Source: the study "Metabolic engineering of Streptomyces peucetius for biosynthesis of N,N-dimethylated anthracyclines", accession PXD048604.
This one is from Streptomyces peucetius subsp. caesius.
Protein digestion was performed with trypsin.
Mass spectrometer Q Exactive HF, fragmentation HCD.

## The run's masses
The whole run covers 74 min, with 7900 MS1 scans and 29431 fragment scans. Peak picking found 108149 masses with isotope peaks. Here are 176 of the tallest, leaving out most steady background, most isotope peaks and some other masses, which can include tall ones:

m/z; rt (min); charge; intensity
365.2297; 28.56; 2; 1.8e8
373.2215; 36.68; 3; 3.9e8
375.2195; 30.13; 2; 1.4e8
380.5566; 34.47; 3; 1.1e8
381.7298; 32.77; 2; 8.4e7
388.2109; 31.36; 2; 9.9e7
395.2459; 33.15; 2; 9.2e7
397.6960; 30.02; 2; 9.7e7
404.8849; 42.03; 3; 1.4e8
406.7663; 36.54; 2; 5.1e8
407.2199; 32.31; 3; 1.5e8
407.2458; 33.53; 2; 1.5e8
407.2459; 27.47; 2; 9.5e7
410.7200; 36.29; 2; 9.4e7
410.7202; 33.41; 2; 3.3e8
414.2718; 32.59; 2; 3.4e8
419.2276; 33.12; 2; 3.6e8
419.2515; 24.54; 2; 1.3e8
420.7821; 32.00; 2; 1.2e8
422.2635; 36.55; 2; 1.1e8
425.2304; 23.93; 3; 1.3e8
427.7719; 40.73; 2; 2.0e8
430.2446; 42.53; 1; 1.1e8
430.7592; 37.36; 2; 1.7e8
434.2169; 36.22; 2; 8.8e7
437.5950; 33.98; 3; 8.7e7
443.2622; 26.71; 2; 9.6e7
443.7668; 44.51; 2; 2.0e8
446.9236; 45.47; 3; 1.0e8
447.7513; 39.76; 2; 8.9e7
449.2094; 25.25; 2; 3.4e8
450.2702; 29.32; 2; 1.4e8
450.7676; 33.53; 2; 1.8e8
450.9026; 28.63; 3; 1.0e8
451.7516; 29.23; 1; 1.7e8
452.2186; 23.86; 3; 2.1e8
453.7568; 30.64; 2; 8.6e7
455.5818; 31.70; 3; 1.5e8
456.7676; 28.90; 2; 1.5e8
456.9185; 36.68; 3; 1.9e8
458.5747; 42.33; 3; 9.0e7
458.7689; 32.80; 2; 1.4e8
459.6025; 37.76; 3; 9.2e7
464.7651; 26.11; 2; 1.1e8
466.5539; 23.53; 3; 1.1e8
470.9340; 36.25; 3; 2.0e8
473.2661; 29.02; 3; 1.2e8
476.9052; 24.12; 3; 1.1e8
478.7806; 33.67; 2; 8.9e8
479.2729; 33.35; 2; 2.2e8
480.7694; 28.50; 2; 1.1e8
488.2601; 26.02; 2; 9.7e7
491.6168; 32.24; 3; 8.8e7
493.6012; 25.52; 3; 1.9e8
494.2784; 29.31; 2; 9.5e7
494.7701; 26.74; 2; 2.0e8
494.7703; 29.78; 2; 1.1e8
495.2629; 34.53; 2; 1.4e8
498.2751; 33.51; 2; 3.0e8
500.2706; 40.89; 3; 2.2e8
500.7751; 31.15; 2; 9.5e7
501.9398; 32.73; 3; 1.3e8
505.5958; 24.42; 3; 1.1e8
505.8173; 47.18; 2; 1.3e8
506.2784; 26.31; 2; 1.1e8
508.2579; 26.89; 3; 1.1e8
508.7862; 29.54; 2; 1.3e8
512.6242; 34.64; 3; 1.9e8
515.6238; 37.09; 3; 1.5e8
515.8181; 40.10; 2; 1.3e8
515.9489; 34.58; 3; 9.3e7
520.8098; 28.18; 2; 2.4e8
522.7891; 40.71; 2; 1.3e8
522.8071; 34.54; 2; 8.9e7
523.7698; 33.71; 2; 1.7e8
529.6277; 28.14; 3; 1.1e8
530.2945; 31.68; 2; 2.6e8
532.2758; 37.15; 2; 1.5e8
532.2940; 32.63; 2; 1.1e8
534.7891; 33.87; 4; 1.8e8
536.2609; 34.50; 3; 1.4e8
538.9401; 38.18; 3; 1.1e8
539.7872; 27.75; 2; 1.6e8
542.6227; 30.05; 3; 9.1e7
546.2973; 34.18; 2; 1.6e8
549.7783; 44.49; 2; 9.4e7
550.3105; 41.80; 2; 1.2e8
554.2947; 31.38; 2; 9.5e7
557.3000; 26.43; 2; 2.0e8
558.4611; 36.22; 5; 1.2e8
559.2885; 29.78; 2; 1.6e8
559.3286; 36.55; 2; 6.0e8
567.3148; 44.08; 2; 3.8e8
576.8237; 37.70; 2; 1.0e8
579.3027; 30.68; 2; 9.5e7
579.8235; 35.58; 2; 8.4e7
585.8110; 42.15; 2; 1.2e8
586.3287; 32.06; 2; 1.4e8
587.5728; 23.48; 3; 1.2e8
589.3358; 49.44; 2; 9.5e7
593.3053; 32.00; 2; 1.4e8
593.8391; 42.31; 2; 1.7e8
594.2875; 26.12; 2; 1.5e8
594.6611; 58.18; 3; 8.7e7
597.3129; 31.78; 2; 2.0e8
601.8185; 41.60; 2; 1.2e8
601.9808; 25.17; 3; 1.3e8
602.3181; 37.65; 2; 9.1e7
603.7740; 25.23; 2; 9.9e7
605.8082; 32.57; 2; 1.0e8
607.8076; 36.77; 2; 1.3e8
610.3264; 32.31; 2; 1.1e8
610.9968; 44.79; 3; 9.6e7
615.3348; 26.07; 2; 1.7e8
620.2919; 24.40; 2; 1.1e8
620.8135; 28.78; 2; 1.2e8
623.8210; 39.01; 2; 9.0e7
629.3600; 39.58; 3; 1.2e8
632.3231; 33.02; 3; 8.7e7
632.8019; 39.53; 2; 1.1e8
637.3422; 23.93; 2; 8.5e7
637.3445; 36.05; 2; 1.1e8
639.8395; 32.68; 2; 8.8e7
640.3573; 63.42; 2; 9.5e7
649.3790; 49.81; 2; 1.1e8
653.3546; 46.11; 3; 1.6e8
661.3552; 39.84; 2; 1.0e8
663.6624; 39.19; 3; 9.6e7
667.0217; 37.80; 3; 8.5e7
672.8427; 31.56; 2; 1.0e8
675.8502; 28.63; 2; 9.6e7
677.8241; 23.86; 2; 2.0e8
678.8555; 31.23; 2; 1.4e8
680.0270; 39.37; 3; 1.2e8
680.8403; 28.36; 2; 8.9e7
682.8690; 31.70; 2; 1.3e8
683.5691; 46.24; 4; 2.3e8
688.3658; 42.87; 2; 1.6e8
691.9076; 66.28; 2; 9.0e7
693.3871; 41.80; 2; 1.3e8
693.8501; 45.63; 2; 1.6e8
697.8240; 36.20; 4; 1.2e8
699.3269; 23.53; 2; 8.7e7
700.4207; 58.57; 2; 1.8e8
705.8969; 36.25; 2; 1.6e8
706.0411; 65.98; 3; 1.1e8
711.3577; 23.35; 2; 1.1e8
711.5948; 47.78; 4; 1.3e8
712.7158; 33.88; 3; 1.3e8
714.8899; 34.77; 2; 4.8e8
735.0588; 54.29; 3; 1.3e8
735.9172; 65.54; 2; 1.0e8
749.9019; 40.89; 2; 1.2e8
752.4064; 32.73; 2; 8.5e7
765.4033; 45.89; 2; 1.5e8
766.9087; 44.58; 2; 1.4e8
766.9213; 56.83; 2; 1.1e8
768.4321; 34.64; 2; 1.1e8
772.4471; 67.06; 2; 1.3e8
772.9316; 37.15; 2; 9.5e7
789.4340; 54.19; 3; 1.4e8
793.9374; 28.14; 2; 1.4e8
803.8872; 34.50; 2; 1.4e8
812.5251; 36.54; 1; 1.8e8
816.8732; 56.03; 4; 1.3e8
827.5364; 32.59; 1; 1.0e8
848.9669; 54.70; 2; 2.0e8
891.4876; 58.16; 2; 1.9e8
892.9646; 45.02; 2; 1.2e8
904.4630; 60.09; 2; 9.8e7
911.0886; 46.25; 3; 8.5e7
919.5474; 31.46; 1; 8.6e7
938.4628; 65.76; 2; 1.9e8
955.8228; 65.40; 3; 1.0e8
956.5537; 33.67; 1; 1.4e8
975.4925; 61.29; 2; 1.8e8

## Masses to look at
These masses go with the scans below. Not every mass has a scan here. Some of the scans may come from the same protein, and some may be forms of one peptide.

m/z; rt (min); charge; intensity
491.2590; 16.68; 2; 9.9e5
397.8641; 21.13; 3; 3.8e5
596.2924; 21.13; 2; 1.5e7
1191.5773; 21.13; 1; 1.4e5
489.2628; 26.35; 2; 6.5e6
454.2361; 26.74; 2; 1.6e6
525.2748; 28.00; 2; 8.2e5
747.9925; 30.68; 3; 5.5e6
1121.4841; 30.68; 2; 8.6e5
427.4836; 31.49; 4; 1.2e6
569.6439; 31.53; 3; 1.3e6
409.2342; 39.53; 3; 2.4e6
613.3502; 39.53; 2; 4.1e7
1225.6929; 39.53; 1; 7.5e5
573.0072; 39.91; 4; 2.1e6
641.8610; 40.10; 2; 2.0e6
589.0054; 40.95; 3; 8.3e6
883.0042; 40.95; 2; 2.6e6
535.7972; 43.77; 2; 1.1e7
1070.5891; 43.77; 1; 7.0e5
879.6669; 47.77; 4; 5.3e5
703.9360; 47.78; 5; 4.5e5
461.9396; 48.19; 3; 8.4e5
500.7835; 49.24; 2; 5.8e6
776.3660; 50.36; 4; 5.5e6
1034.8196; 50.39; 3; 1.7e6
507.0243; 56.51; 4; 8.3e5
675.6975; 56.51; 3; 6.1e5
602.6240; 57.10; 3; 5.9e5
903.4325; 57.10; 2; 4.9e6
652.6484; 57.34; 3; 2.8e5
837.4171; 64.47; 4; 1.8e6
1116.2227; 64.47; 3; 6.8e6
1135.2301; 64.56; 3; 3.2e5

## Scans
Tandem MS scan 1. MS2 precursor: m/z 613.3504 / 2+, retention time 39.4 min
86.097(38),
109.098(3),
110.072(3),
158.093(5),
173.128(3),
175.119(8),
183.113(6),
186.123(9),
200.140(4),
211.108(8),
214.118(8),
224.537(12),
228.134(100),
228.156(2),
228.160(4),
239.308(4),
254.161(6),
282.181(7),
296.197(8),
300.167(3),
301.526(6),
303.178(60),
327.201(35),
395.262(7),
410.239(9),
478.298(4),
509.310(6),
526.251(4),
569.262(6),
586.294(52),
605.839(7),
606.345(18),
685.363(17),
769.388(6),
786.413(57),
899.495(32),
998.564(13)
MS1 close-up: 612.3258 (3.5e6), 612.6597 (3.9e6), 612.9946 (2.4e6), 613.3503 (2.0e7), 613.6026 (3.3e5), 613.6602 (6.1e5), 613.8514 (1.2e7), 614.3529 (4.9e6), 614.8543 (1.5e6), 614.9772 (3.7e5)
Marked peaks: 175.119 (y1 +R); 303.178 (y2 +Q); 586.294 (y5 +PAD); 685.363 (y6 +V); 786.413 (y7 +T); 899.495 (y8 +L); 998.564 (y9 +V); 228.134 (b2 +IN); 327.201 (b3 +V); 158.093 (y1-17); 569.262 (y5-17); 769.388 (y7-17); 211.108 (b2-17); 200.140 (a2); 186.123 (internal NV-28); 214.118 (internal NV); 86.097 (L/I immonium)
Interpretation: INVLTVPADQR (confidence 99%)

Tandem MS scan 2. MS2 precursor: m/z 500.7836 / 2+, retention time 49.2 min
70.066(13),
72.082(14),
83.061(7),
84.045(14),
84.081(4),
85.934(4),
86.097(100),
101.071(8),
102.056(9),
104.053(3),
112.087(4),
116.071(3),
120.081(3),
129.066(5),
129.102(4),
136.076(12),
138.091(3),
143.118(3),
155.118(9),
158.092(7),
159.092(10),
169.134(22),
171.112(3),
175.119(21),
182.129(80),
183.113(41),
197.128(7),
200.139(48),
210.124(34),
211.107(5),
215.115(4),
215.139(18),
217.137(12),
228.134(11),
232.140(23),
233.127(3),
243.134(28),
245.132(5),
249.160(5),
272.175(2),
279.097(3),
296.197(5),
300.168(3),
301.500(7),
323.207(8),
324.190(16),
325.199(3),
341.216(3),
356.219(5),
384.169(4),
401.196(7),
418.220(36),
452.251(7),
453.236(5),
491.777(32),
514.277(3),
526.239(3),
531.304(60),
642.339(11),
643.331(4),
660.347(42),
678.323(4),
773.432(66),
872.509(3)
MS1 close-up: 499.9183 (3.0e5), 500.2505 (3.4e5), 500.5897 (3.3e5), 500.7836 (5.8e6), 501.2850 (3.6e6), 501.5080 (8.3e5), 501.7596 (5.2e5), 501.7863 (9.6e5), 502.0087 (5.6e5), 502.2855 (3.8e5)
Marked peaks: 175.119 (y1 +R); 232.140 (y2 +G); 418.220 (y3 +W); 531.304 (y4 +L); 660.347 (y5 +E); 773.432 (y6 +L); 228.134 (b2 +QV); 341.216 (b3 +L); 158.092 (y1-17); 215.115 (y2-17); 401.196 (y3-17); 514.277 (y4-17); 642.339 (y5-18); 210.124 (b2-18); 211.107 (b2-17); 323.207 (b3-18); 324.190 (b3-17); 452.251 (b4-18); 453.236 (b4-17); 101.071 (a1); 200.139 (a2); 491.777 (precursor-18^2+); 215.139 (internal LE-28); 243.134 (internal LE); 356.219 (internal LEL); 72.082 (V immonium); 84.045 (E-18 immonium); 86.097 (L/I immonium); 102.056 (E immonium); 112.087 (R-17 immonium); 159.092 (W immonium)
Interpretation: QVLELWGR (confidence 99%)
From: Pup--protein ligase (pafA, A0ABY6I4L8)

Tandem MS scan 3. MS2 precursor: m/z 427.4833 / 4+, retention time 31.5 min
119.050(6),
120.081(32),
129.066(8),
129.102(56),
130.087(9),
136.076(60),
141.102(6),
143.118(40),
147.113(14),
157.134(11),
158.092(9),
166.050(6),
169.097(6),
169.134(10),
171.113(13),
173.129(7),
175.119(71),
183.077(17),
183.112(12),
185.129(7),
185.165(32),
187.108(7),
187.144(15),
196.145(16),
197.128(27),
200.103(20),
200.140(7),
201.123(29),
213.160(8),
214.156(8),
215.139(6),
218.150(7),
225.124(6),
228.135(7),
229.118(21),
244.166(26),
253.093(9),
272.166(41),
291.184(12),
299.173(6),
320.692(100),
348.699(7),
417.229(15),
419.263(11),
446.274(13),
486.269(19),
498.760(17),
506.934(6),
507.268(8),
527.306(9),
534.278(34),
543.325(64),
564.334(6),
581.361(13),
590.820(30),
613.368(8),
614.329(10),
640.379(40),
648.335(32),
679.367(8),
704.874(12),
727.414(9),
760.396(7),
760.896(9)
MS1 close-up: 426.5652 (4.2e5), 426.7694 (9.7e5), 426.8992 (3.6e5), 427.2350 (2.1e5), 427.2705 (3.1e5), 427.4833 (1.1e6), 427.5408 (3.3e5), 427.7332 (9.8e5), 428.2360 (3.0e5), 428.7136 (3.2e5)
Marked peaks: 175.119 (y1 +R); 581.361 (y4 +IHR); 291.184 (y4^2+); 348.699 (y5^2+ +D); 417.229 (y6^2+ +H); 498.760 (y7^2+ +Y); 534.278 (y8^2+ +A); 590.820 (y9^2+ +L); 648.335 (y10^2+ +D); 704.874 (y11^2+ +I); 171.113 (b2 +VA); 299.173 (b3 +Q); 158.092 (y1-17); 564.334 (y4-17); 679.367 (y5-17); 760.396 (y12-17^2+); 143.118 (a2); 136.076 (Y immonium); 760.896 (y12-17^2+ iso1)
Interpretation: VAQIDLAYHDIHRR (confidence 99%)
From: Pup--protein ligase (pafA, A0ABY6I4L8)

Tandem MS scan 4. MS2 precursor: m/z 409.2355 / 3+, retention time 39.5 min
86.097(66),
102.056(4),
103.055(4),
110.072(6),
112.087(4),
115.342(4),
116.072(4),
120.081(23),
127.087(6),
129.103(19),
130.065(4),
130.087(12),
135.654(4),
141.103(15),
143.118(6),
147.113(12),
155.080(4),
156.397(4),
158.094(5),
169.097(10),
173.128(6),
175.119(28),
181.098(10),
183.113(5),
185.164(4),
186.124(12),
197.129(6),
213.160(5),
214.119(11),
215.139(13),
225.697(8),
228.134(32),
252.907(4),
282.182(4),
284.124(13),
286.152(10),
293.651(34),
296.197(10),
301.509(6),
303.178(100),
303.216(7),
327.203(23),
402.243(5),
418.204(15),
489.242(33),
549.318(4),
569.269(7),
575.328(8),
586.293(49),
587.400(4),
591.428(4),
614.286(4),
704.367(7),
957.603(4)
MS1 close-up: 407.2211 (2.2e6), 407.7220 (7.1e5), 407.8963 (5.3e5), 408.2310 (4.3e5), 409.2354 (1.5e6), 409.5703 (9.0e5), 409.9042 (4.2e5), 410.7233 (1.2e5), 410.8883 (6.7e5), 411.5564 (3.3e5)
Same neutral mass as scan 1, at another charge and at about the same time. The peaks in common include scan 1's b2, b3, y1, y2 and y5.
Marked peaks: 175.119 (y1 +R); 303.178 (y2 +Q); 418.204 (y3 +D); 489.242 (y4 +A); 586.293 (y5 +P); 293.651 (y5^2+); 228.134 (b2 +IN); 327.203 (b3 +V); 158.094 (y1-17); 286.152 (y2-17); 569.269 (y5-17); 141.103 (internal PA-28); 169.097 (internal PA); 185.164 (internal VL-28); 186.124 (internal NV-28); 197.129 (internal VP); 213.160 (internal VL); 214.119 (internal NV); 215.139 (internal LT); 284.124 (internal PAD); 86.097 (L/I immonium); 112.087 (R-17 immonium)
Interpretation: INVLTVPADQR (confidence 99%)

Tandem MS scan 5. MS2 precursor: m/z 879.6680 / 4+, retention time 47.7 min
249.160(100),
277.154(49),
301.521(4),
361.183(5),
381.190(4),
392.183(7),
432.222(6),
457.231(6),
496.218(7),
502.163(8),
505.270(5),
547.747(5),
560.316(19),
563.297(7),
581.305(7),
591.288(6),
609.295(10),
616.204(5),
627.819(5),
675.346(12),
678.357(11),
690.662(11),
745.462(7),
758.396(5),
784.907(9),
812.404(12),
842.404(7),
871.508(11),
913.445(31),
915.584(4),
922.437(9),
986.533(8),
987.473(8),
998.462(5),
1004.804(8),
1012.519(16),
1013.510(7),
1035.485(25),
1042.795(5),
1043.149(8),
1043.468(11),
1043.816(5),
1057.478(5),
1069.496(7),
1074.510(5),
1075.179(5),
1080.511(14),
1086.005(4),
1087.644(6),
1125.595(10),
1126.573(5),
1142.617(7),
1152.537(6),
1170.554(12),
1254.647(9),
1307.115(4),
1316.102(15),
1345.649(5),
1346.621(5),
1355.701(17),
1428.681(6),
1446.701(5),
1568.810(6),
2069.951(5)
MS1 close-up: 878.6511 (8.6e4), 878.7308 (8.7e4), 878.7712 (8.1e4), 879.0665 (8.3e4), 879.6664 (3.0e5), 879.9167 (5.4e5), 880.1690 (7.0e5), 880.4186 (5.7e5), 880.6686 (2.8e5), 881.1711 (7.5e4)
Marked peaks: 361.183 (y3 +GER); 432.222 (y4 +A); 560.316 (y5 +K); 675.346 (y6 +D); 812.404 (y7 +H); 913.445 (y8 +T); 457.231 (y8^2+); 1012.519 (y9 +V); 1125.595 (y10 +L); 563.297 (y10^2+); 1254.647 (y11 +E); 627.819 (y11^2+); 1355.701 (y12 +T); 678.357 (y12^2+); 1568.810 (y14 +NV); 784.907 (y14^2+); 842.404 (y15^2+ +D); 922.437 (y16^2+ +C[+57.0215]); 2069.951 (y18 +PE); 1035.485 (y18^2+); 690.662 (y18^3+); 1086.005 (y19^2+ +T); 1316.102 (y23^2+); 1042.795 (y28^3+); 1080.511 (y29^3+ +L); 277.154 (b2 +LY); 505.270 (b4 +LD); 1345.649 (b12); 1446.701 (b13 +T); 1307.115 (y23-18^2+); 1428.681 (b13-18); 249.160 (a2); 381.190 (internal HDK); 392.183 (internal YLD); 502.163 (internal PEC[+57.0215]D); 616.204 (internal PEC[+57.0215]DN)
Interpretation: LYLDVGSHPEYATPEC[+57.0215]DNVTELVTHDKAGER (confidence 99%)
From: Pup--protein ligase (pafA, A0ABY6I4L8)

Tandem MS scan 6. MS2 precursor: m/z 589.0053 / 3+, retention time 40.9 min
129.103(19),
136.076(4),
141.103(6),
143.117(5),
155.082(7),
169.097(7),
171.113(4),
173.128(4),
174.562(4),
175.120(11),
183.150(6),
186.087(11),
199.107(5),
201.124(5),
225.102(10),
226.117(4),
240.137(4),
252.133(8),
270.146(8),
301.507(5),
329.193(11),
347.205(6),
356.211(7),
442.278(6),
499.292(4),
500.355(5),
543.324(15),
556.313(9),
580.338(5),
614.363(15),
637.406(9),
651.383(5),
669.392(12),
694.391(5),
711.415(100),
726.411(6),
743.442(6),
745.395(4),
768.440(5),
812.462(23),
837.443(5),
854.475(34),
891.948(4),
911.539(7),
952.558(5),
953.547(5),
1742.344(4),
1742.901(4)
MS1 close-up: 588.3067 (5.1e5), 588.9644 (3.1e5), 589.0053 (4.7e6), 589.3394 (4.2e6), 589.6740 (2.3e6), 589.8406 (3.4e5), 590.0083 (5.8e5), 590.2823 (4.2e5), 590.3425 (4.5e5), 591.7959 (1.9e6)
Marked peaks: 175.120 (y1 +R); 329.193 (y3 +GP); 442.278 (y4 +L); 543.324 (y5 +T); 614.363 (y6 +A); 711.415 (y7 +P); 356.211 (y7^2+); 812.462 (y8 +T); 911.539 (y9 +V); 499.292 (b5); 556.313 (b6 +G); 669.392 (b7 +L); 726.411 (b8 +G); 854.475 (b9 +Q); 953.547 (b10 +V); 694.391 (y7-17); 347.205 (y7-18^2+); 141.103 (b3-18^2+); 270.146 (b6-17^2+); 651.383 (b7-18); 837.443 (b9-17); 143.117 (internal LG-28); 155.082 (internal GP); 169.097 (internal PA); 171.113 (internal LG); 173.128 (internal VT-28); 186.087 (internal GQ); 199.107 (internal TP); 201.124 (internal VT)
Interpretation: KLGEAGLGQVTPATLGPR (confidence 99%)

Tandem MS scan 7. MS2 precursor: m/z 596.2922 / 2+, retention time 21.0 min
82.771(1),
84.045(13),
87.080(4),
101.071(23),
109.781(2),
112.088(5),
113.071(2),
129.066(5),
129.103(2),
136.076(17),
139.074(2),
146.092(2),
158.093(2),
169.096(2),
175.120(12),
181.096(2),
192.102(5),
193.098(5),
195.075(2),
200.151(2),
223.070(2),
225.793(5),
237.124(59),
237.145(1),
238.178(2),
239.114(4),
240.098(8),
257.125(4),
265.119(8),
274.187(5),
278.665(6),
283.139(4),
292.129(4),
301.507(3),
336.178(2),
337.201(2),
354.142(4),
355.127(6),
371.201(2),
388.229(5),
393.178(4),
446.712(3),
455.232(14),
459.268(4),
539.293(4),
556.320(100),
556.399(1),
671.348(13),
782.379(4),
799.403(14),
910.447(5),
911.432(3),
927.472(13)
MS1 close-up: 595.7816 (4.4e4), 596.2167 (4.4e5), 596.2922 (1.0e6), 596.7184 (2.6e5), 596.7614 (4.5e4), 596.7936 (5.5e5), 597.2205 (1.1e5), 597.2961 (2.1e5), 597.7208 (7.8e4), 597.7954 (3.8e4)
Marked peaks: 175.120 (y1 +R); 274.187 (y2 +V); 388.229 (y3 +N); 459.268 (y4 +A); 556.320 (y5 +P); 278.665 (y5^2+); 671.348 (y6 +D); 336.178 (y6^2+); 799.403 (y7 +Q); 927.472 (y8 +Q); 265.119 (b2 +TY); 393.178 (b3 +Q); 158.093 (y1-17); 371.201 (y3-17); 539.293 (y5-17); 782.379 (y7-17); 910.447 (y8-17); 455.232 (y8-18^2+); 237.124 (a2); 169.096 (internal PA); 257.125 (internal QQ); 283.139 (internal PAN); 292.129 (internal YQ); 84.045 (Q-17 immonium); 101.071 (Q immonium); 112.088 (R-17 immonium); 136.076 (Y immonium)
Interpretation: TYQQDPANVR (confidence 99%)

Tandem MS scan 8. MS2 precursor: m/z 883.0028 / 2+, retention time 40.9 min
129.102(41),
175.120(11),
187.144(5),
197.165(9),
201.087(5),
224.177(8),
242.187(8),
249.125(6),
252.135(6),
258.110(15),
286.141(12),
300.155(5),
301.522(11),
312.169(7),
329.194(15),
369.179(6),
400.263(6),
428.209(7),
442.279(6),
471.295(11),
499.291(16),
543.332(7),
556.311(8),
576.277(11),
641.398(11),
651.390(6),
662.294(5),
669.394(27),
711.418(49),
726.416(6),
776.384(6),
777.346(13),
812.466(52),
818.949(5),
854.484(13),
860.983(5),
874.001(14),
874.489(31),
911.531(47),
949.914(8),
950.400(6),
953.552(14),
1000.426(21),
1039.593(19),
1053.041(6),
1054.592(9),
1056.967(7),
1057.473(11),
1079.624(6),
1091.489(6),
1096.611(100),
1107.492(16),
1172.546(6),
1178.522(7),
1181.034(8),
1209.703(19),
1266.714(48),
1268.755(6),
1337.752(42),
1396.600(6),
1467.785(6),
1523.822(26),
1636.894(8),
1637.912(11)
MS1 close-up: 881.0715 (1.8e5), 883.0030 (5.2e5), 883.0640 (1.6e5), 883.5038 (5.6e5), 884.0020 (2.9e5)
Same neutral mass as scan 6, at another charge and at about the same time. Shared peaks include that scan's b10, y1, y3, y4, y5, y7, y8 and y9.
Marked peaks: 175.120 (y1 +R); 329.194 (y3 +GP); 442.279 (y4 +L); 543.332 (y5 +T); 711.418 (y7 +PA); 812.466 (y8 +T); 911.531 (y9 +V); 1039.593 (y10 +Q); 1096.611 (y11 +G); 1209.703 (y12 +L); 1266.714 (y13 +G); 1337.752 (y14 +A); 1523.822 (y16 +GE); 1636.894 (y17 +L); 818.949 (y17^2+); 242.187 (b2 +KL); 499.291 (b5 +GEA); 556.311 (b6 +G); 669.394 (b7 +L); 726.416 (b8 +G); 854.484 (b9 +Q); 953.552 (b10 +V); 1054.592 (b11 +T); 312.169 (y3-17); 224.177 (b2-18); 651.390 (b7-18); 471.295 (a5); 641.398 (a7); 874.001 (precursor-18^2+); 874.489 (precursor-17^2+); 201.087 (internal EA); 258.110 (internal GEA); 300.155 (internal LGE)
Interpretation: KLGEAGLGQVTPATLGPR (confidence 99%)

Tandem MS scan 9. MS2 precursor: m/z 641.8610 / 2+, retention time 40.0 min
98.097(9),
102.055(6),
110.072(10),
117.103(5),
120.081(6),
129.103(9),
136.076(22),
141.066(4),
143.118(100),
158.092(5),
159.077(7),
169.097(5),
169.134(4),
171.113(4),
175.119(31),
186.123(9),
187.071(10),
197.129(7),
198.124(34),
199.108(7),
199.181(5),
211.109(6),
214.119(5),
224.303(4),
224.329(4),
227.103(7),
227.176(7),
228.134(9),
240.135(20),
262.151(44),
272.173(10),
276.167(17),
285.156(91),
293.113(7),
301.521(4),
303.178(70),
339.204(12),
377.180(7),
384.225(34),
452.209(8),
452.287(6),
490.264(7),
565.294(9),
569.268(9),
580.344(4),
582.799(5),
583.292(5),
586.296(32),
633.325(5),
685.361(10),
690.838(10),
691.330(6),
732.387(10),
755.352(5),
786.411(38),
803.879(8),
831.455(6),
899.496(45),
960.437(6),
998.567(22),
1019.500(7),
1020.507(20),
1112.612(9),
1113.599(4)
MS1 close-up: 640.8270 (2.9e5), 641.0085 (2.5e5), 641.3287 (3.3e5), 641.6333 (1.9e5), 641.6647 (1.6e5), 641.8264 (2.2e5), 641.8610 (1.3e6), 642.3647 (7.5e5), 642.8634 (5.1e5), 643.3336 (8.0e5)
Against scan 1, this peptide measures about 57.02 Da heavier. Recurring here: scan 1's y1, y2, y5, y6, y7, y8 and y9. Shifted by that mass: that scan's b2 to 285.156, b3 to 384.225.
Marked peaks: 175.119 (y1 +R); 303.178 (y2 +Q); 586.296 (y5 +PAD); 685.361 (y6 +V); 786.411 (y7 +T); 899.496 (y8 +L); 998.567 (y9 +V); 1112.612 (y10 +N); 171.113 (b1 +[+57.0215]-I); 285.156 (b2 +N); 384.225 (b3 +V); 158.092 (y1-17); 569.268 (y5-17); 580.344 (b5-18); 143.118 (a1); 159.077 (internal AD-28); 169.097 (internal PA); 169.134 (internal VP-28); 186.123 (internal NV-28); 187.071 (internal AD); 197.129 (internal VP); 214.119 (internal NV)
Interpretation: [+57.0215]-INVLTVPADQR (confidence 85%)

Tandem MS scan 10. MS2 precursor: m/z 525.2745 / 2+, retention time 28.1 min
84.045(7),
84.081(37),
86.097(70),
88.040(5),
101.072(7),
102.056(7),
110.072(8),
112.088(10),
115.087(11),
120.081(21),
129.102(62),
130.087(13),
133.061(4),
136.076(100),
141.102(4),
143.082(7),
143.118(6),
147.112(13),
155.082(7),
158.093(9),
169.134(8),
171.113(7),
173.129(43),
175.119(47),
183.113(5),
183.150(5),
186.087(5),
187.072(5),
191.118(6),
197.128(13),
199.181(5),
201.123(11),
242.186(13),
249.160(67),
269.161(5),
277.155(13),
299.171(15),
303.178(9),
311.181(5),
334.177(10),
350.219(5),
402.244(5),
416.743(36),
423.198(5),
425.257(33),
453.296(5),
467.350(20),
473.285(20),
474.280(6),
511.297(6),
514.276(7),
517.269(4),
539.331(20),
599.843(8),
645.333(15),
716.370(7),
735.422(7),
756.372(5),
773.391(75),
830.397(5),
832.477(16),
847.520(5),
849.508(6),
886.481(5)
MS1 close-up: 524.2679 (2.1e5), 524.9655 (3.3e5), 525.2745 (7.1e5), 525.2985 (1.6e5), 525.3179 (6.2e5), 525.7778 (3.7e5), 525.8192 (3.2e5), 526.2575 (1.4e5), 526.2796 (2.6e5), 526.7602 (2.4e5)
Marked peaks: 175.119 (y1 +R); 303.178 (y3 +GA); 402.244 (y4 +V); 473.285 (y5 +A); 645.333 (y7 +GD); 716.370 (y8 +A); 773.391 (y9 +G); 886.481 (y10 +L); 277.155 (b2 +YL); 334.177 (b3 +G); 158.093 (y1-17); 756.372 (y9-17); 249.160 (a2); 143.118 (internal LG-28); 171.113 (internal LG); 186.087 (internal GAG); 187.072 (internal DA); 299.171 (internal LGAG); 86.097 (L/I immonium); 88.040 (D immonium); 112.088 (R-17 immonium); 136.076 (Y immonium)
Interpretation: YLGAGDAVGAR (confidence 99%)

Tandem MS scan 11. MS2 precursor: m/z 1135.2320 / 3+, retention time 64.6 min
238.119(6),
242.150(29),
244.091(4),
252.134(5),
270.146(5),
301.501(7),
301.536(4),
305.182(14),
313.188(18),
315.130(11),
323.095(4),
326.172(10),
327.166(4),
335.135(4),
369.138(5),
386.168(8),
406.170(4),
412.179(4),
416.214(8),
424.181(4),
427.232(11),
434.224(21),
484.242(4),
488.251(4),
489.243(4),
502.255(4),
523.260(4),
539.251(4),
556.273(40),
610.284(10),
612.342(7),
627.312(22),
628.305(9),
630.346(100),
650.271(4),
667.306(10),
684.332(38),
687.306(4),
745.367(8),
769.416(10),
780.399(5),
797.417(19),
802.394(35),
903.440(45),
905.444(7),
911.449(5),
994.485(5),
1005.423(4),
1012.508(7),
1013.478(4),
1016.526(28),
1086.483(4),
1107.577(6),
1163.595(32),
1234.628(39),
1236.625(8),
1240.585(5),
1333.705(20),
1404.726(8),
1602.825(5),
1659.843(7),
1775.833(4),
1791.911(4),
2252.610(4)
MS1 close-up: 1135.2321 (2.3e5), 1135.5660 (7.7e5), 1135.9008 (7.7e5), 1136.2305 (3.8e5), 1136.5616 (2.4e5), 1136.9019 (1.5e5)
Marked peaks: 305.182 (y3 +SAK); 434.224 (y4 +E); 630.346 (y6 +PV); 745.367 (y7 +D); 802.394 (y8 +G); 903.440 (y9 +T); 1016.526 (y10 +I); 1163.595 (y11 +F); 1234.628 (y12 +A); 1333.705 (y13 +V); 1404.726 (y14 +A); 1602.825 (y16 +PT); 1659.843 (y17 +G); 242.150 (b2 +[+57.0215]-IA); 313.188 (b3 +A); 427.232 (b4 +N); 556.273 (b5 +E); 627.312 (b6 +A); 684.332 (b7 +G); 797.417 (b8 +I); 911.449 (b9 +N); 1012.508 (b10 +T); 416.214 (y4-18); 612.342 (y6-18); 539.251 (b5-17); 610.284 (b6-17); 667.306 (b7-17); 780.399 (b8-17); 994.485 (b10-18); 1107.577 (b11-18); 769.416 (a8); 244.091 (internal NE); 252.134 (internal PTA-18); 270.146 (internal PTA); 315.130 (internal ANE); 326.172 (internal PVE); 327.166 (internal GPTA); 386.168 (internal AANE); 484.242 (internal PVESA)
Interpretation: [+57.0215]-IAANEAGINTLDDQFNGPTAVAFITGDPVESAK (confidence 75%)

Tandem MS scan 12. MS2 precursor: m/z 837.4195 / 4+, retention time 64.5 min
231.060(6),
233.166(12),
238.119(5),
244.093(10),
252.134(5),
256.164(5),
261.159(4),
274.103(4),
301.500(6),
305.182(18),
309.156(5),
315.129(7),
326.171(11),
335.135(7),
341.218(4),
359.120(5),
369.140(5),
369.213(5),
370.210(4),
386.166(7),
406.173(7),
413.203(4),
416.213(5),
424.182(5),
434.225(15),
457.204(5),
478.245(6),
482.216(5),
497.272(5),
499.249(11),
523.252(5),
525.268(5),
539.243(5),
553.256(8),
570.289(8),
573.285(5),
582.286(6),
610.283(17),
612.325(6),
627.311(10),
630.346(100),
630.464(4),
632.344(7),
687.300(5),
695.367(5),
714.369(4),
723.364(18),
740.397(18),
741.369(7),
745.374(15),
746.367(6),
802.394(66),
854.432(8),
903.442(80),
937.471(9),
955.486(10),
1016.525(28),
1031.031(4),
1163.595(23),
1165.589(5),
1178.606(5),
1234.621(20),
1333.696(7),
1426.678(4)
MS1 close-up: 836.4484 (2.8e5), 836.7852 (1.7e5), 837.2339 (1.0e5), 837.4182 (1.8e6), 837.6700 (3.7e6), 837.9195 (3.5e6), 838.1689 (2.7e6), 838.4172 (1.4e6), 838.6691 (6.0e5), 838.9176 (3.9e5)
Marked peaks: 305.182 (y3 +SAK); 434.225 (y4 +E); 630.346 (y6 +PV); 745.374 (y7 +D); 802.394 (y8 +G); 903.442 (y9 +T); 1016.525 (y10 +I); 1163.595 (y11 +F); 1234.621 (y12 +A); 1333.696 (y13 +V); 256.164 (b3 +IAA); 370.210 (b4 +N); 499.249 (b5 +E); 570.289 (b6 +A); 627.311 (b7 +G); 740.397 (b8 +I); 854.432 (b9 +N); 955.486 (b10 +T); 1426.678 (b14); 416.213 (y4-18); 553.256 (b6-17); 610.283 (b7-17); 723.364 (b8-17); 937.471 (b10-18); 1165.589 (b12-18); 231.060 (internal DD); 233.166 (internal FI-28); 244.093 (internal NE); 261.159 (internal FI); 274.103 (internal TGD); 315.129 (internal ANE); 326.171 (internal PVE); 359.120 (internal DDQ); 369.213 (internal PTAV); 386.166 (internal AANE); 413.203 (internal PVES)
Interpretation: IAANEAGINTLDDQFNGPTAVAFITGDPVESAK (confidence 99%)

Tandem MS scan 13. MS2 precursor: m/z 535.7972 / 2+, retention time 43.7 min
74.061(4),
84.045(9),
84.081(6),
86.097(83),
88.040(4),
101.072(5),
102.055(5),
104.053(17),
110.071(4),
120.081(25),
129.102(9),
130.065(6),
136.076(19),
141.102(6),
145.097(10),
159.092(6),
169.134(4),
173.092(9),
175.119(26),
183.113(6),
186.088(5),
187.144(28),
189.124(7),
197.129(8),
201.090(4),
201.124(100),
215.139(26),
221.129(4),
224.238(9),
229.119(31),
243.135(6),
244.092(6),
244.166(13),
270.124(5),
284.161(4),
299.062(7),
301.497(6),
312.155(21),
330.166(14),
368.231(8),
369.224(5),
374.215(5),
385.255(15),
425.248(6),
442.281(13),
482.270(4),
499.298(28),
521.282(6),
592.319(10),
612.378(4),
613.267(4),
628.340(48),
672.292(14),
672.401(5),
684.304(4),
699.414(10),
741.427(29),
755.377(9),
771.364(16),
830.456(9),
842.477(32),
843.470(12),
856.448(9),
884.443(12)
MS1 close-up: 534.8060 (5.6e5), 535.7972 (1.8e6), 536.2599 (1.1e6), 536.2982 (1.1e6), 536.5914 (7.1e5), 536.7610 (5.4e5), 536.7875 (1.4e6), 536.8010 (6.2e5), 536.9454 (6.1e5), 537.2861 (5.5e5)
Marked peaks: 175.119 (y1 +R); 385.255 (y3 +PI); 499.298 (y4 +N); 628.340 (y5 +E); 741.427 (y6 +L); 842.477 (y7 +T); 229.119 (b2 +DL); 330.166 (b3 +T); 368.231 (y3-17); 482.270 (y4-17); 312.155 (b3-18); 88.040 (a1); 201.124 (a2); 187.144 (internal LT-28); 197.129 (internal LT-18); 215.139 (internal LT); 243.135 (internal LE); 244.092 (internal EN); 74.061 (T immonium); 84.045 (E-18 immonium); 86.097 (L/I immonium); 102.055 (E immonium)
Interpretation: DLTLENPIR (confidence 99%)
From: Pup--protein ligase (pafA, A0ABY6I4L8)

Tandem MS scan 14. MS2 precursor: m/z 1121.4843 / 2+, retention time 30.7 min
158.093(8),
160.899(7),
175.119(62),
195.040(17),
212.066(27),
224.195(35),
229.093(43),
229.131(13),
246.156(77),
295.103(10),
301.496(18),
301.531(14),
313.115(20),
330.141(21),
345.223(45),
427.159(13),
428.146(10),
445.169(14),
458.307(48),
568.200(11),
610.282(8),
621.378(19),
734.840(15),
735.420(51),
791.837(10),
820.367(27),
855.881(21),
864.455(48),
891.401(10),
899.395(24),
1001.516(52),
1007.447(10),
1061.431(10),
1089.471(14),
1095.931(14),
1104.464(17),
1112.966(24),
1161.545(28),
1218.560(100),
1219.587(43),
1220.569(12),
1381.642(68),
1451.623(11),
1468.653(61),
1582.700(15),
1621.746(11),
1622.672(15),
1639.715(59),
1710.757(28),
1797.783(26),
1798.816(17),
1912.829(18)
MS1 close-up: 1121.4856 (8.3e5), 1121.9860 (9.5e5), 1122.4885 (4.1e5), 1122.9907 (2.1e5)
Marked peaks: 175.119 (y1 +R); 246.156 (y2 +A); 345.223 (y3 +V); 458.307 (y4 +L); 621.378 (y5 +Y); 735.420 (y6 +N); 864.455 (y7 +E); 1001.516 (y8 +H); 1161.545 (y9 +C[+57.0215]); 1218.560 (y10 +G); 1381.642 (y11 +Y); 1468.653 (y12 +S); 734.840 (y12^2+); 1582.700 (y13 +N); 1639.715 (y14 +G); 820.367 (y14^2+); 1710.757 (y15 +A); 855.881 (y15^2+); 1797.783 (y16 +S); 899.395 (y16^2+); 1912.829 (y17 +D); 1007.447 (y18^2+ +T); 229.093 (b2 +NN); 330.141 (b3 +T); 445.169 (b4 +D); 158.093 (y1-17); 229.131 (y2-17); 1451.623 (y12-17); 1621.746 (y14-18); 1622.672 (y14-17); 212.066 (b2-17); 313.115 (b3-17); 427.159 (b4-18); 428.146 (b4-17); 1112.966 (precursor-17^2+)
Interpretation: NNTDSAGNSYGC[+57.0215]HENYLVAR (confidence 99%)
From: Pup--protein ligase (pafA, A0ABY6I4L8)

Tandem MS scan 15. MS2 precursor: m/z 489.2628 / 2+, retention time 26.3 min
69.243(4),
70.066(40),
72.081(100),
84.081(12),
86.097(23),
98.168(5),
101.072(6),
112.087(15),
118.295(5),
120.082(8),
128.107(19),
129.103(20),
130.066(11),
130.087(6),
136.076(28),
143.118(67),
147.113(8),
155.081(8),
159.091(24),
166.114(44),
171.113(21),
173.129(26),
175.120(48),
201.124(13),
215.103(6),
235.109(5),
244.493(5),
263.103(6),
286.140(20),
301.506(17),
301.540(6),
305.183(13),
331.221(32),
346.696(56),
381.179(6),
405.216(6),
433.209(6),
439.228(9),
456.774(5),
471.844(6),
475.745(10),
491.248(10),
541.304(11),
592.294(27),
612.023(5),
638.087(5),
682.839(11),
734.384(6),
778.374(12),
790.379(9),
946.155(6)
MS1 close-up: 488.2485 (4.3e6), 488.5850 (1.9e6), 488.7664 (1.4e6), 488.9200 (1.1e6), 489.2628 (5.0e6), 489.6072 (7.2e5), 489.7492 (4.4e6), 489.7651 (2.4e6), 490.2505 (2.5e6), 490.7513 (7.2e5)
Marked peaks: 175.120 (y1 +R); 331.221 (y2 +R); 346.696 (y5^2+ +FVD); 171.113 (b2 +AV); 286.140 (b3 +D); 433.209 (b4 +F); 790.379 (y6-17); 143.118 (a2); 405.216 (a4); 215.103 (internal VD); 235.109 (internal DF-28); 263.103 (internal DF); 72.081 (V immonium); 112.087 (R-17 immonium); 120.082 (F immonium)
Interpretation: AVDFVDRR (confidence 65%)
From: Pup--protein ligase (pafA, A0ABY6I4L8), if the peptide is right

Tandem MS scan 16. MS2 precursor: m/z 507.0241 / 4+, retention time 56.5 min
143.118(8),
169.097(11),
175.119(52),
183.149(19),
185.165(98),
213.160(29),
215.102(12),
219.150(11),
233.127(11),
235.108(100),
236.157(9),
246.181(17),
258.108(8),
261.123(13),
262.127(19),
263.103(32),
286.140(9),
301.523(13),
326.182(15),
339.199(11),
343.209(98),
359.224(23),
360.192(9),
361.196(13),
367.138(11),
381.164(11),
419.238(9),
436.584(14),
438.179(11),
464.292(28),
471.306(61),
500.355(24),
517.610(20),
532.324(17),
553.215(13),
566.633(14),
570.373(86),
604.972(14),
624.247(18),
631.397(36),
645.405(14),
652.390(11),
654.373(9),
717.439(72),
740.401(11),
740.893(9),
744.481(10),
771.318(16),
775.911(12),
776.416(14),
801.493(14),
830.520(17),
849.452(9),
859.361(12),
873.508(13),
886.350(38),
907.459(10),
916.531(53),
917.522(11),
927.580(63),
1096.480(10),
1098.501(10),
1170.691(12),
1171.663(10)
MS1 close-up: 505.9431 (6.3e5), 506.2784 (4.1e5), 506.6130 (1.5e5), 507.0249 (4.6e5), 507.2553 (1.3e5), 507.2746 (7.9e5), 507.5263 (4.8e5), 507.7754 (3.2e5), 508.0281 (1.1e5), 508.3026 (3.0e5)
Marked peaks: 175.119 (y1 +R); 343.209 (y3 +PA); 471.306 (y4 +K); 236.157 (y4^2+); 570.373 (y5 +V); 717.439 (y6 +F); 359.224 (y6^2+); 830.520 (y7 +L); 927.580 (y8 +P); 464.292 (y8^2+); 1170.691 (y10 +GW); 654.373 (y11^2+ +H); 436.584 (y11^3+); 740.401 (y13^2+ +GD); 775.911 (y14^2+ +A); 517.610 (y14^3+); 849.452 (y15^2+ +F); 566.633 (y15^3+); 604.972 (y16^3+ +D); 213.160 (b2 +IV); 1098.501 (b10); 326.182 (y3-17); 185.165 (a2); 169.097 (internal PA); 215.102 (internal VD); 235.108 (internal DF-28); 263.103 (internal DF); 367.138 (internal GDHG); 381.164 (internal HGW); 776.416 (y14^2+ iso1)
Interpretation: IVDFAGDHGWPLFVKPAR (confidence 99%)

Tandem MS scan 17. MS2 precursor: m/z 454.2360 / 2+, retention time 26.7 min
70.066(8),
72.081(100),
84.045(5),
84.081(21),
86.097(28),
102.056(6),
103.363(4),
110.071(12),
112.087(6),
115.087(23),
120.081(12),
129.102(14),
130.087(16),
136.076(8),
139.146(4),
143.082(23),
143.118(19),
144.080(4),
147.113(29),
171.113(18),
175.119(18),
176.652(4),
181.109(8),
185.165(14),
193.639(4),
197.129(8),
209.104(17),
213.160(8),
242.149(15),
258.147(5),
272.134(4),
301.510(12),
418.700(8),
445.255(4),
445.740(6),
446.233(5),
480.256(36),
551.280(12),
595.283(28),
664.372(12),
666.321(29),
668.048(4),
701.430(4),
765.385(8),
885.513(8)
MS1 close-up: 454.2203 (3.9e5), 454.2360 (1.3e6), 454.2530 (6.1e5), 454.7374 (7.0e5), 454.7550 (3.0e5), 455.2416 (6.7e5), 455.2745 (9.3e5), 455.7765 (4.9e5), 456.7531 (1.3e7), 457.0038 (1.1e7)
Marked peaks: 175.119 (y1 +R); 480.256 (y4 +GFT); 595.283 (y5 +D); 666.321 (y6 +A); 765.385 (y7 +V); 143.082 (b2 +AA); 242.149 (b3 +V); 115.087 (a2); 143.118 (internal AV-28); 171.113 (internal AV); 72.081 (V immonium); 112.087 (R-17 immonium); 120.081 (F immonium)
Interpretation: AAVADGFTR (confidence 99%)

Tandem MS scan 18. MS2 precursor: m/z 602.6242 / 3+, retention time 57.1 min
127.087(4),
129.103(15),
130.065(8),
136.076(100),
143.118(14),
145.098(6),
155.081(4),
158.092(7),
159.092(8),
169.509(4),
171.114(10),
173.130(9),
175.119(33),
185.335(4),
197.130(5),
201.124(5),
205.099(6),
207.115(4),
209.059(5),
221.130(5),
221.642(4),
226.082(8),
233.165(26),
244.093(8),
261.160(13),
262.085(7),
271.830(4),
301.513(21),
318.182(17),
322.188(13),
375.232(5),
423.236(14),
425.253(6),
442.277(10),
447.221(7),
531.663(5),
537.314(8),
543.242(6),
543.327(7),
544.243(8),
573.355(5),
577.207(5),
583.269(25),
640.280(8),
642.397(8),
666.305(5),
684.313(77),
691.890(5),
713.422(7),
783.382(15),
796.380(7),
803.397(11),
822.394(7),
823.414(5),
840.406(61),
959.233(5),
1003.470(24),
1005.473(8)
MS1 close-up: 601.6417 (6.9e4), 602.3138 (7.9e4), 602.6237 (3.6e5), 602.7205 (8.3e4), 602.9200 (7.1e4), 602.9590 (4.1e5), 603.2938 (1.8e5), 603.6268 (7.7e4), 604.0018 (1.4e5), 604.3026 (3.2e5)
Marked peaks: 175.119 (y1 +R); 322.188 (y2 +F); 423.236 (y3 +T); 583.269 (y4 +C[+57.0215]); 684.313 (y5 +T); 783.382 (y6 +V); 840.406 (y7 +G); 1003.470 (y8 +Y); 261.160 (b2 +IF); 318.182 (b3 +G); 803.397 (b7); 158.092 (y1-17); 666.305 (y5-18); 822.394 (y7-18); 1005.473 (b9-18); 233.165 (a2); 143.118 (internal GL-28); 171.114 (internal GL); 173.130 (internal VT-28); 201.124 (internal VT); 205.099 (internal FG); 226.082 (internal EN-18); 244.093 (internal EN); 262.085 (internal TC[+57.0215]); 136.076 (Y immonium)
Interpretation: IFGLENEYGVTC[+57.0215]TFR (confidence 99%)
From: Pup--protein ligase (pafA, A0ABY6I4L8)

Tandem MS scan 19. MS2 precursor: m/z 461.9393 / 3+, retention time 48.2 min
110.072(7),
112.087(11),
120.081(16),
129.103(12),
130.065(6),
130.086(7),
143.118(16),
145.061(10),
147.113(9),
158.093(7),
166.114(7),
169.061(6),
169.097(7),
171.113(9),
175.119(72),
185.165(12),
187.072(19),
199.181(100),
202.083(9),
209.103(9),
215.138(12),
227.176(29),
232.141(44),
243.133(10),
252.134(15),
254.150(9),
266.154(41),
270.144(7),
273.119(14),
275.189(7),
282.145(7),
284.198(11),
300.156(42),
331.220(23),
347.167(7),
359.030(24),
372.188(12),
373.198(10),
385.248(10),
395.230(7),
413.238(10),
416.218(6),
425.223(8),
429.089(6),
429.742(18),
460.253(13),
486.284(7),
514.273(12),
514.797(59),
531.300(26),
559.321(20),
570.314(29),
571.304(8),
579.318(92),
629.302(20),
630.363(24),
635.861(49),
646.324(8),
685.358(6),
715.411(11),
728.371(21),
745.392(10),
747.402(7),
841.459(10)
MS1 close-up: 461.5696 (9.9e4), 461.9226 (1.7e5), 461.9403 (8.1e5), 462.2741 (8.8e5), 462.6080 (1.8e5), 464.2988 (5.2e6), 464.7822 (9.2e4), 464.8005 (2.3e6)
Marked peaks: 175.119 (y1 +R); 331.220 (y2 +R); 166.114 (y2^2+); 531.300 (y4 +AE); 266.154 (y4^2+); 646.324 (y5 +D); 745.392 (y6 +V); 373.198 (y6^2+); 429.742 (y7^2+ +L); 486.284 (y8^2+ +L); 514.797 (y9^2+ +G); 579.318 (y10^2+ +E); 635.861 (y11^2+ +L); 227.176 (b2 +IL); 413.238 (b4 +EG); 158.093 (y1-17); 514.273 (y4-17); 629.302 (y5-17); 728.371 (y6-17); 841.459 (y7-17); 570.314 (y10-18^2+); 395.230 (b4-18); 199.181 (a2); 143.118 (internal GL-28); 169.061 (internal EG-18); 171.113 (internal GL); 187.072 (internal EG); 215.138 (internal LE-28); 243.133 (internal LE); 282.145 (internal LEG-18); 284.198 (internal GLL); 300.156 (internal LEG); 112.087 (R-17 immonium)
Interpretation: ILEGLLVDAERR (confidence 99%)
From: Pup--protein ligase (pafA, A0ABY6I4L8)

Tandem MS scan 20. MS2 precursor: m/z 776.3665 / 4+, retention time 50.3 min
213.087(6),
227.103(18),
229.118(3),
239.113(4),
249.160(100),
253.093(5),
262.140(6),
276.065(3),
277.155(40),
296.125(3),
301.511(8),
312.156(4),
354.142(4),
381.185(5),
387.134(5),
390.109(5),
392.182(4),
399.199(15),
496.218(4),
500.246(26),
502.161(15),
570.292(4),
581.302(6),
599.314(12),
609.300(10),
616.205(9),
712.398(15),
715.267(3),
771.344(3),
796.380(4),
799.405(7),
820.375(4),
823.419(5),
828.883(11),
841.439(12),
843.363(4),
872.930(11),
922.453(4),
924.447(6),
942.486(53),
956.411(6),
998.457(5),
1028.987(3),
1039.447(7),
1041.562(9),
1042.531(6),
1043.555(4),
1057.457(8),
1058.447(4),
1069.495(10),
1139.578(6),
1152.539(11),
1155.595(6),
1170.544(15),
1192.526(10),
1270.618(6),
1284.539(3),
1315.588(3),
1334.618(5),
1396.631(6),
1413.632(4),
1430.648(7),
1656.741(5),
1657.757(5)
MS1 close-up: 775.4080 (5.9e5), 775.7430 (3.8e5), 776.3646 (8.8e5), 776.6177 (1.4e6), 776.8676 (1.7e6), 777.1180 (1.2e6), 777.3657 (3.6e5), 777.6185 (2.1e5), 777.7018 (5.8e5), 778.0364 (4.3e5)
Against scan 5, this peptide measures about 413.21 Da lighter. The peaks in common include that scan's b2. Moved by the same mass: that scan's y6 to 262.140 (y2 here), y7 to 399.199 (y3 here), y8 to 500.246 (y4 here), y9 to 599.314 (y5 here), y10 to 712.398 (y6 here).
Marked peaks: 262.140 (y2 +DK); 399.199 (y3 +H); 500.246 (y4 +T); 599.314 (y5 +V); 712.398 (y6 +L); 841.439 (y7 +E); 942.486 (y8 +T); 1041.562 (y9 +V); 1155.595 (y10 +N); 1270.618 (y11 +D); 1430.648 (y12 +C[+57.0215]); 1656.741 (y14 +PE); 828.883 (y14^2+); 1413.632 (y25^2+); 277.155 (b2 +LY); 381.185 (y3-18); 581.302 (y5-18); 823.419 (y7-18); 771.344 (y13-18^2+); 820.375 (y14-17^2+); 249.160 (a2); 227.103 (internal PE); 229.118 (internal LD); 239.113 (internal TH); 253.093 (internal HD); 276.065 (internal C[+57.0215]D); 354.142 (internal THD); 387.134 (internal PEC[+57.0215]); 390.109 (internal C[+57.0215]DN); 392.182 (internal YLD); 502.161 (internal PEC[+57.0215]D); 616.205 (internal PEC[+57.0215]DN); 715.267 (internal PEC[+57.0215]DNV); 1657.757 (y14 iso1)
Interpretation: LYLDVGSHPEYATPEC[+57.0215]DNVTELVTHDK (confidence 99%)
From: Pup--protein ligase (pafA, A0ABY6I4L8)

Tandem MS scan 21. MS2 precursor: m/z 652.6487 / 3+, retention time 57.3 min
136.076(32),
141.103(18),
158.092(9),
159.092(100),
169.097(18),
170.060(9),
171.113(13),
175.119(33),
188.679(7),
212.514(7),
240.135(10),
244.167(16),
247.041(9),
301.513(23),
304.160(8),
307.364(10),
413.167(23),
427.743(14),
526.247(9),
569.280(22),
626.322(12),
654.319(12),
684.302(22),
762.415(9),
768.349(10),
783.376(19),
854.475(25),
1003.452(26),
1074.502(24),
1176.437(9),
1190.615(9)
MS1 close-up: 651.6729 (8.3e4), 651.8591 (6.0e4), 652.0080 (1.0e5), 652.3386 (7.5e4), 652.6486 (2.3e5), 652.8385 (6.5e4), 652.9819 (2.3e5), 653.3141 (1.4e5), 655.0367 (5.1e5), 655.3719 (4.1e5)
Marked peaks: 175.119 (y1 +R); 569.280 (y5); 684.302 (y6 +D); 783.376 (y7 +V); 1003.452 (y9 +GY); 1074.502 (y10 +A); 171.113 (b2 +LG); 654.319 (b6); 158.092 (y1-17); 141.103 (internal PA-28); 169.097 (internal PA); 413.167 (internal PAED); 526.247 (internal PAEDL); 136.076 (Y immonium); 159.092 (W immonium)
Interpretation: LGWPAEDLAGYVDGEAHR (confidence 90%)

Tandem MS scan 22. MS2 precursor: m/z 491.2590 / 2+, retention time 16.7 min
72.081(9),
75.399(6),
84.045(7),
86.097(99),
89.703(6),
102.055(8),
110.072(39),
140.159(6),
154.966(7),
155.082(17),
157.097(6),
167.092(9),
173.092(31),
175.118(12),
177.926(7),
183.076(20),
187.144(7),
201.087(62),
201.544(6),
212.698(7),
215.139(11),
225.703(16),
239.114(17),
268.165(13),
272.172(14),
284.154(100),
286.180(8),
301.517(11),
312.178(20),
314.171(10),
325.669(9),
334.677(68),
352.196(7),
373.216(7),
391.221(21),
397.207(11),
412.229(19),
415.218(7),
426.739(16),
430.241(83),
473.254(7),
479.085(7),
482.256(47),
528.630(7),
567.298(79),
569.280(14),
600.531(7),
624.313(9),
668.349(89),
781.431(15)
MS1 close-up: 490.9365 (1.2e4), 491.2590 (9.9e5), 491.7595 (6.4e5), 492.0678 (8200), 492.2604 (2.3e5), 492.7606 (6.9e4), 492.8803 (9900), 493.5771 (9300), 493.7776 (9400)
Marked peaks: 175.118 (y1 +R); 272.172 (y2 +P); 373.216 (y3 +T); 430.241 (y4 +G); 567.298 (y5 +H); 284.154 (y5^2+); 668.349 (y6 +T); 334.677 (y6^2+); 781.431 (y7 +I); 391.221 (y7^2+); 426.739 (y8^2+ +A); 201.087 (b2 +EA); 314.171 (b3 +I); 415.218 (b4 +T); 412.229 (y4-18); 325.669 (y6-18^2+); 183.076 (b2-18); 397.207 (b4-18); 102.055 (a1); 173.092 (a2); 286.180 (a3); 482.256 (precursor-18^2+); 187.144 (internal IT-28); 215.139 (internal IT); 239.114 (internal TH); 352.196 (internal ITH); 84.045 (E-18 immonium); 86.097 (L/I immonium); 110.072 (H immonium)
Interpretation: EAITHGTPR (confidence 99%)

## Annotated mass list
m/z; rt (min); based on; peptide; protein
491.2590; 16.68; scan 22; EAITHGTPR; -
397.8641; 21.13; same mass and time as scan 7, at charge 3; TYQQDPANVR; -
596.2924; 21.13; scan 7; TYQQDPANVR; -
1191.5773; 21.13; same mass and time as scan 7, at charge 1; TYQQDPANVR; -
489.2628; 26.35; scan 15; AVDFVDRR (uncertain); pafA, if the peptide is right
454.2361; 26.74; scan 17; AAVADGFTR; -
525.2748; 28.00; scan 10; YLGAGDAVGAR; -
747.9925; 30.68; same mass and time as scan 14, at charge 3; NNTDSAGNSYGC[+57.0215]HENYLVAR; pafA
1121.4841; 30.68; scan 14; NNTDSAGNSYGC[+57.0215]HENYLVAR; pafA
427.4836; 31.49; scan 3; VAQIDLAYHDIHRR; pafA
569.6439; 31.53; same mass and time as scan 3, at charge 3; VAQIDLAYHDIHRR; pafA
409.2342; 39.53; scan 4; INVLTVPADQR; -
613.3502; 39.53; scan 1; INVLTVPADQR; -
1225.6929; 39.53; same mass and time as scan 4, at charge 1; INVLTVPADQR; -
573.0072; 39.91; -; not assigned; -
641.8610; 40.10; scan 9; [+57.0215]-INVLTVPADQR; -
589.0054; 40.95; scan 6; KLGEAGLGQVTPATLGPR; -
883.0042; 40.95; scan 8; KLGEAGLGQVTPATLGPR; -
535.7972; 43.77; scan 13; DLTLENPIR; pafA
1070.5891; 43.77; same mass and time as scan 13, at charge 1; DLTLENPIR; pafA
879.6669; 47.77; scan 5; LYLDVGSHPEYATPEC[+57.0215]DNVTELVTHDKAGER; pafA
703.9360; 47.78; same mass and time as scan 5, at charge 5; LYLDVGSHPEYATPEC[+57.0215]DNVTELVTHDKAGER; pafA
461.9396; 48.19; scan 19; ILEGLLVDAERR; pafA
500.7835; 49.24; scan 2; QVLELWGR; pafA
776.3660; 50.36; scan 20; LYLDVGSHPEYATPEC[+57.0215]DNVTELVTHDK; pafA
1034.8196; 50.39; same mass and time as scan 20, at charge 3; LYLDVGSHPEYATPEC[+57.0215]DNVTELVTHDK; pafA
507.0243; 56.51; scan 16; IVDFAGDHGWPLFVKPAR; -
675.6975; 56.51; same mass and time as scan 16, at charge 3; IVDFAGDHGWPLFVKPAR; -
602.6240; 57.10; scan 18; IFGLENEYGVTC[+57.0215]TFR; pafA
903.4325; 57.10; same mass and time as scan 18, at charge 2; IFGLENEYGVTC[+57.0215]TFR; pafA
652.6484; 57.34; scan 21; LGWPAEDLAGYVDGEAHR; -
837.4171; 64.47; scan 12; IAANEAGINTLDDQFNGPTAVAFITGDPVESAK; -
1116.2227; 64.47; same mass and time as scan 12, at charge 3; IAANEAGINTLDDQFNGPTAVAFITGDPVESAK; -
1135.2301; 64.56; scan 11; [+57.0215]-IAANEAGINTLDDQFNGPTAVAFITGDPVESAK (uncertain); -

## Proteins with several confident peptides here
- Scans 2, 3, 5, 13, 14, 18, 19 and 20: 8 peptides of Pup--protein ligase (pafA, A0ABY6I4L8). These scans cover residues 5-19, 54-96, 111-130, 242-250, 302-309 and 351-364 of its 453 residues. Scan 15 may belong here too.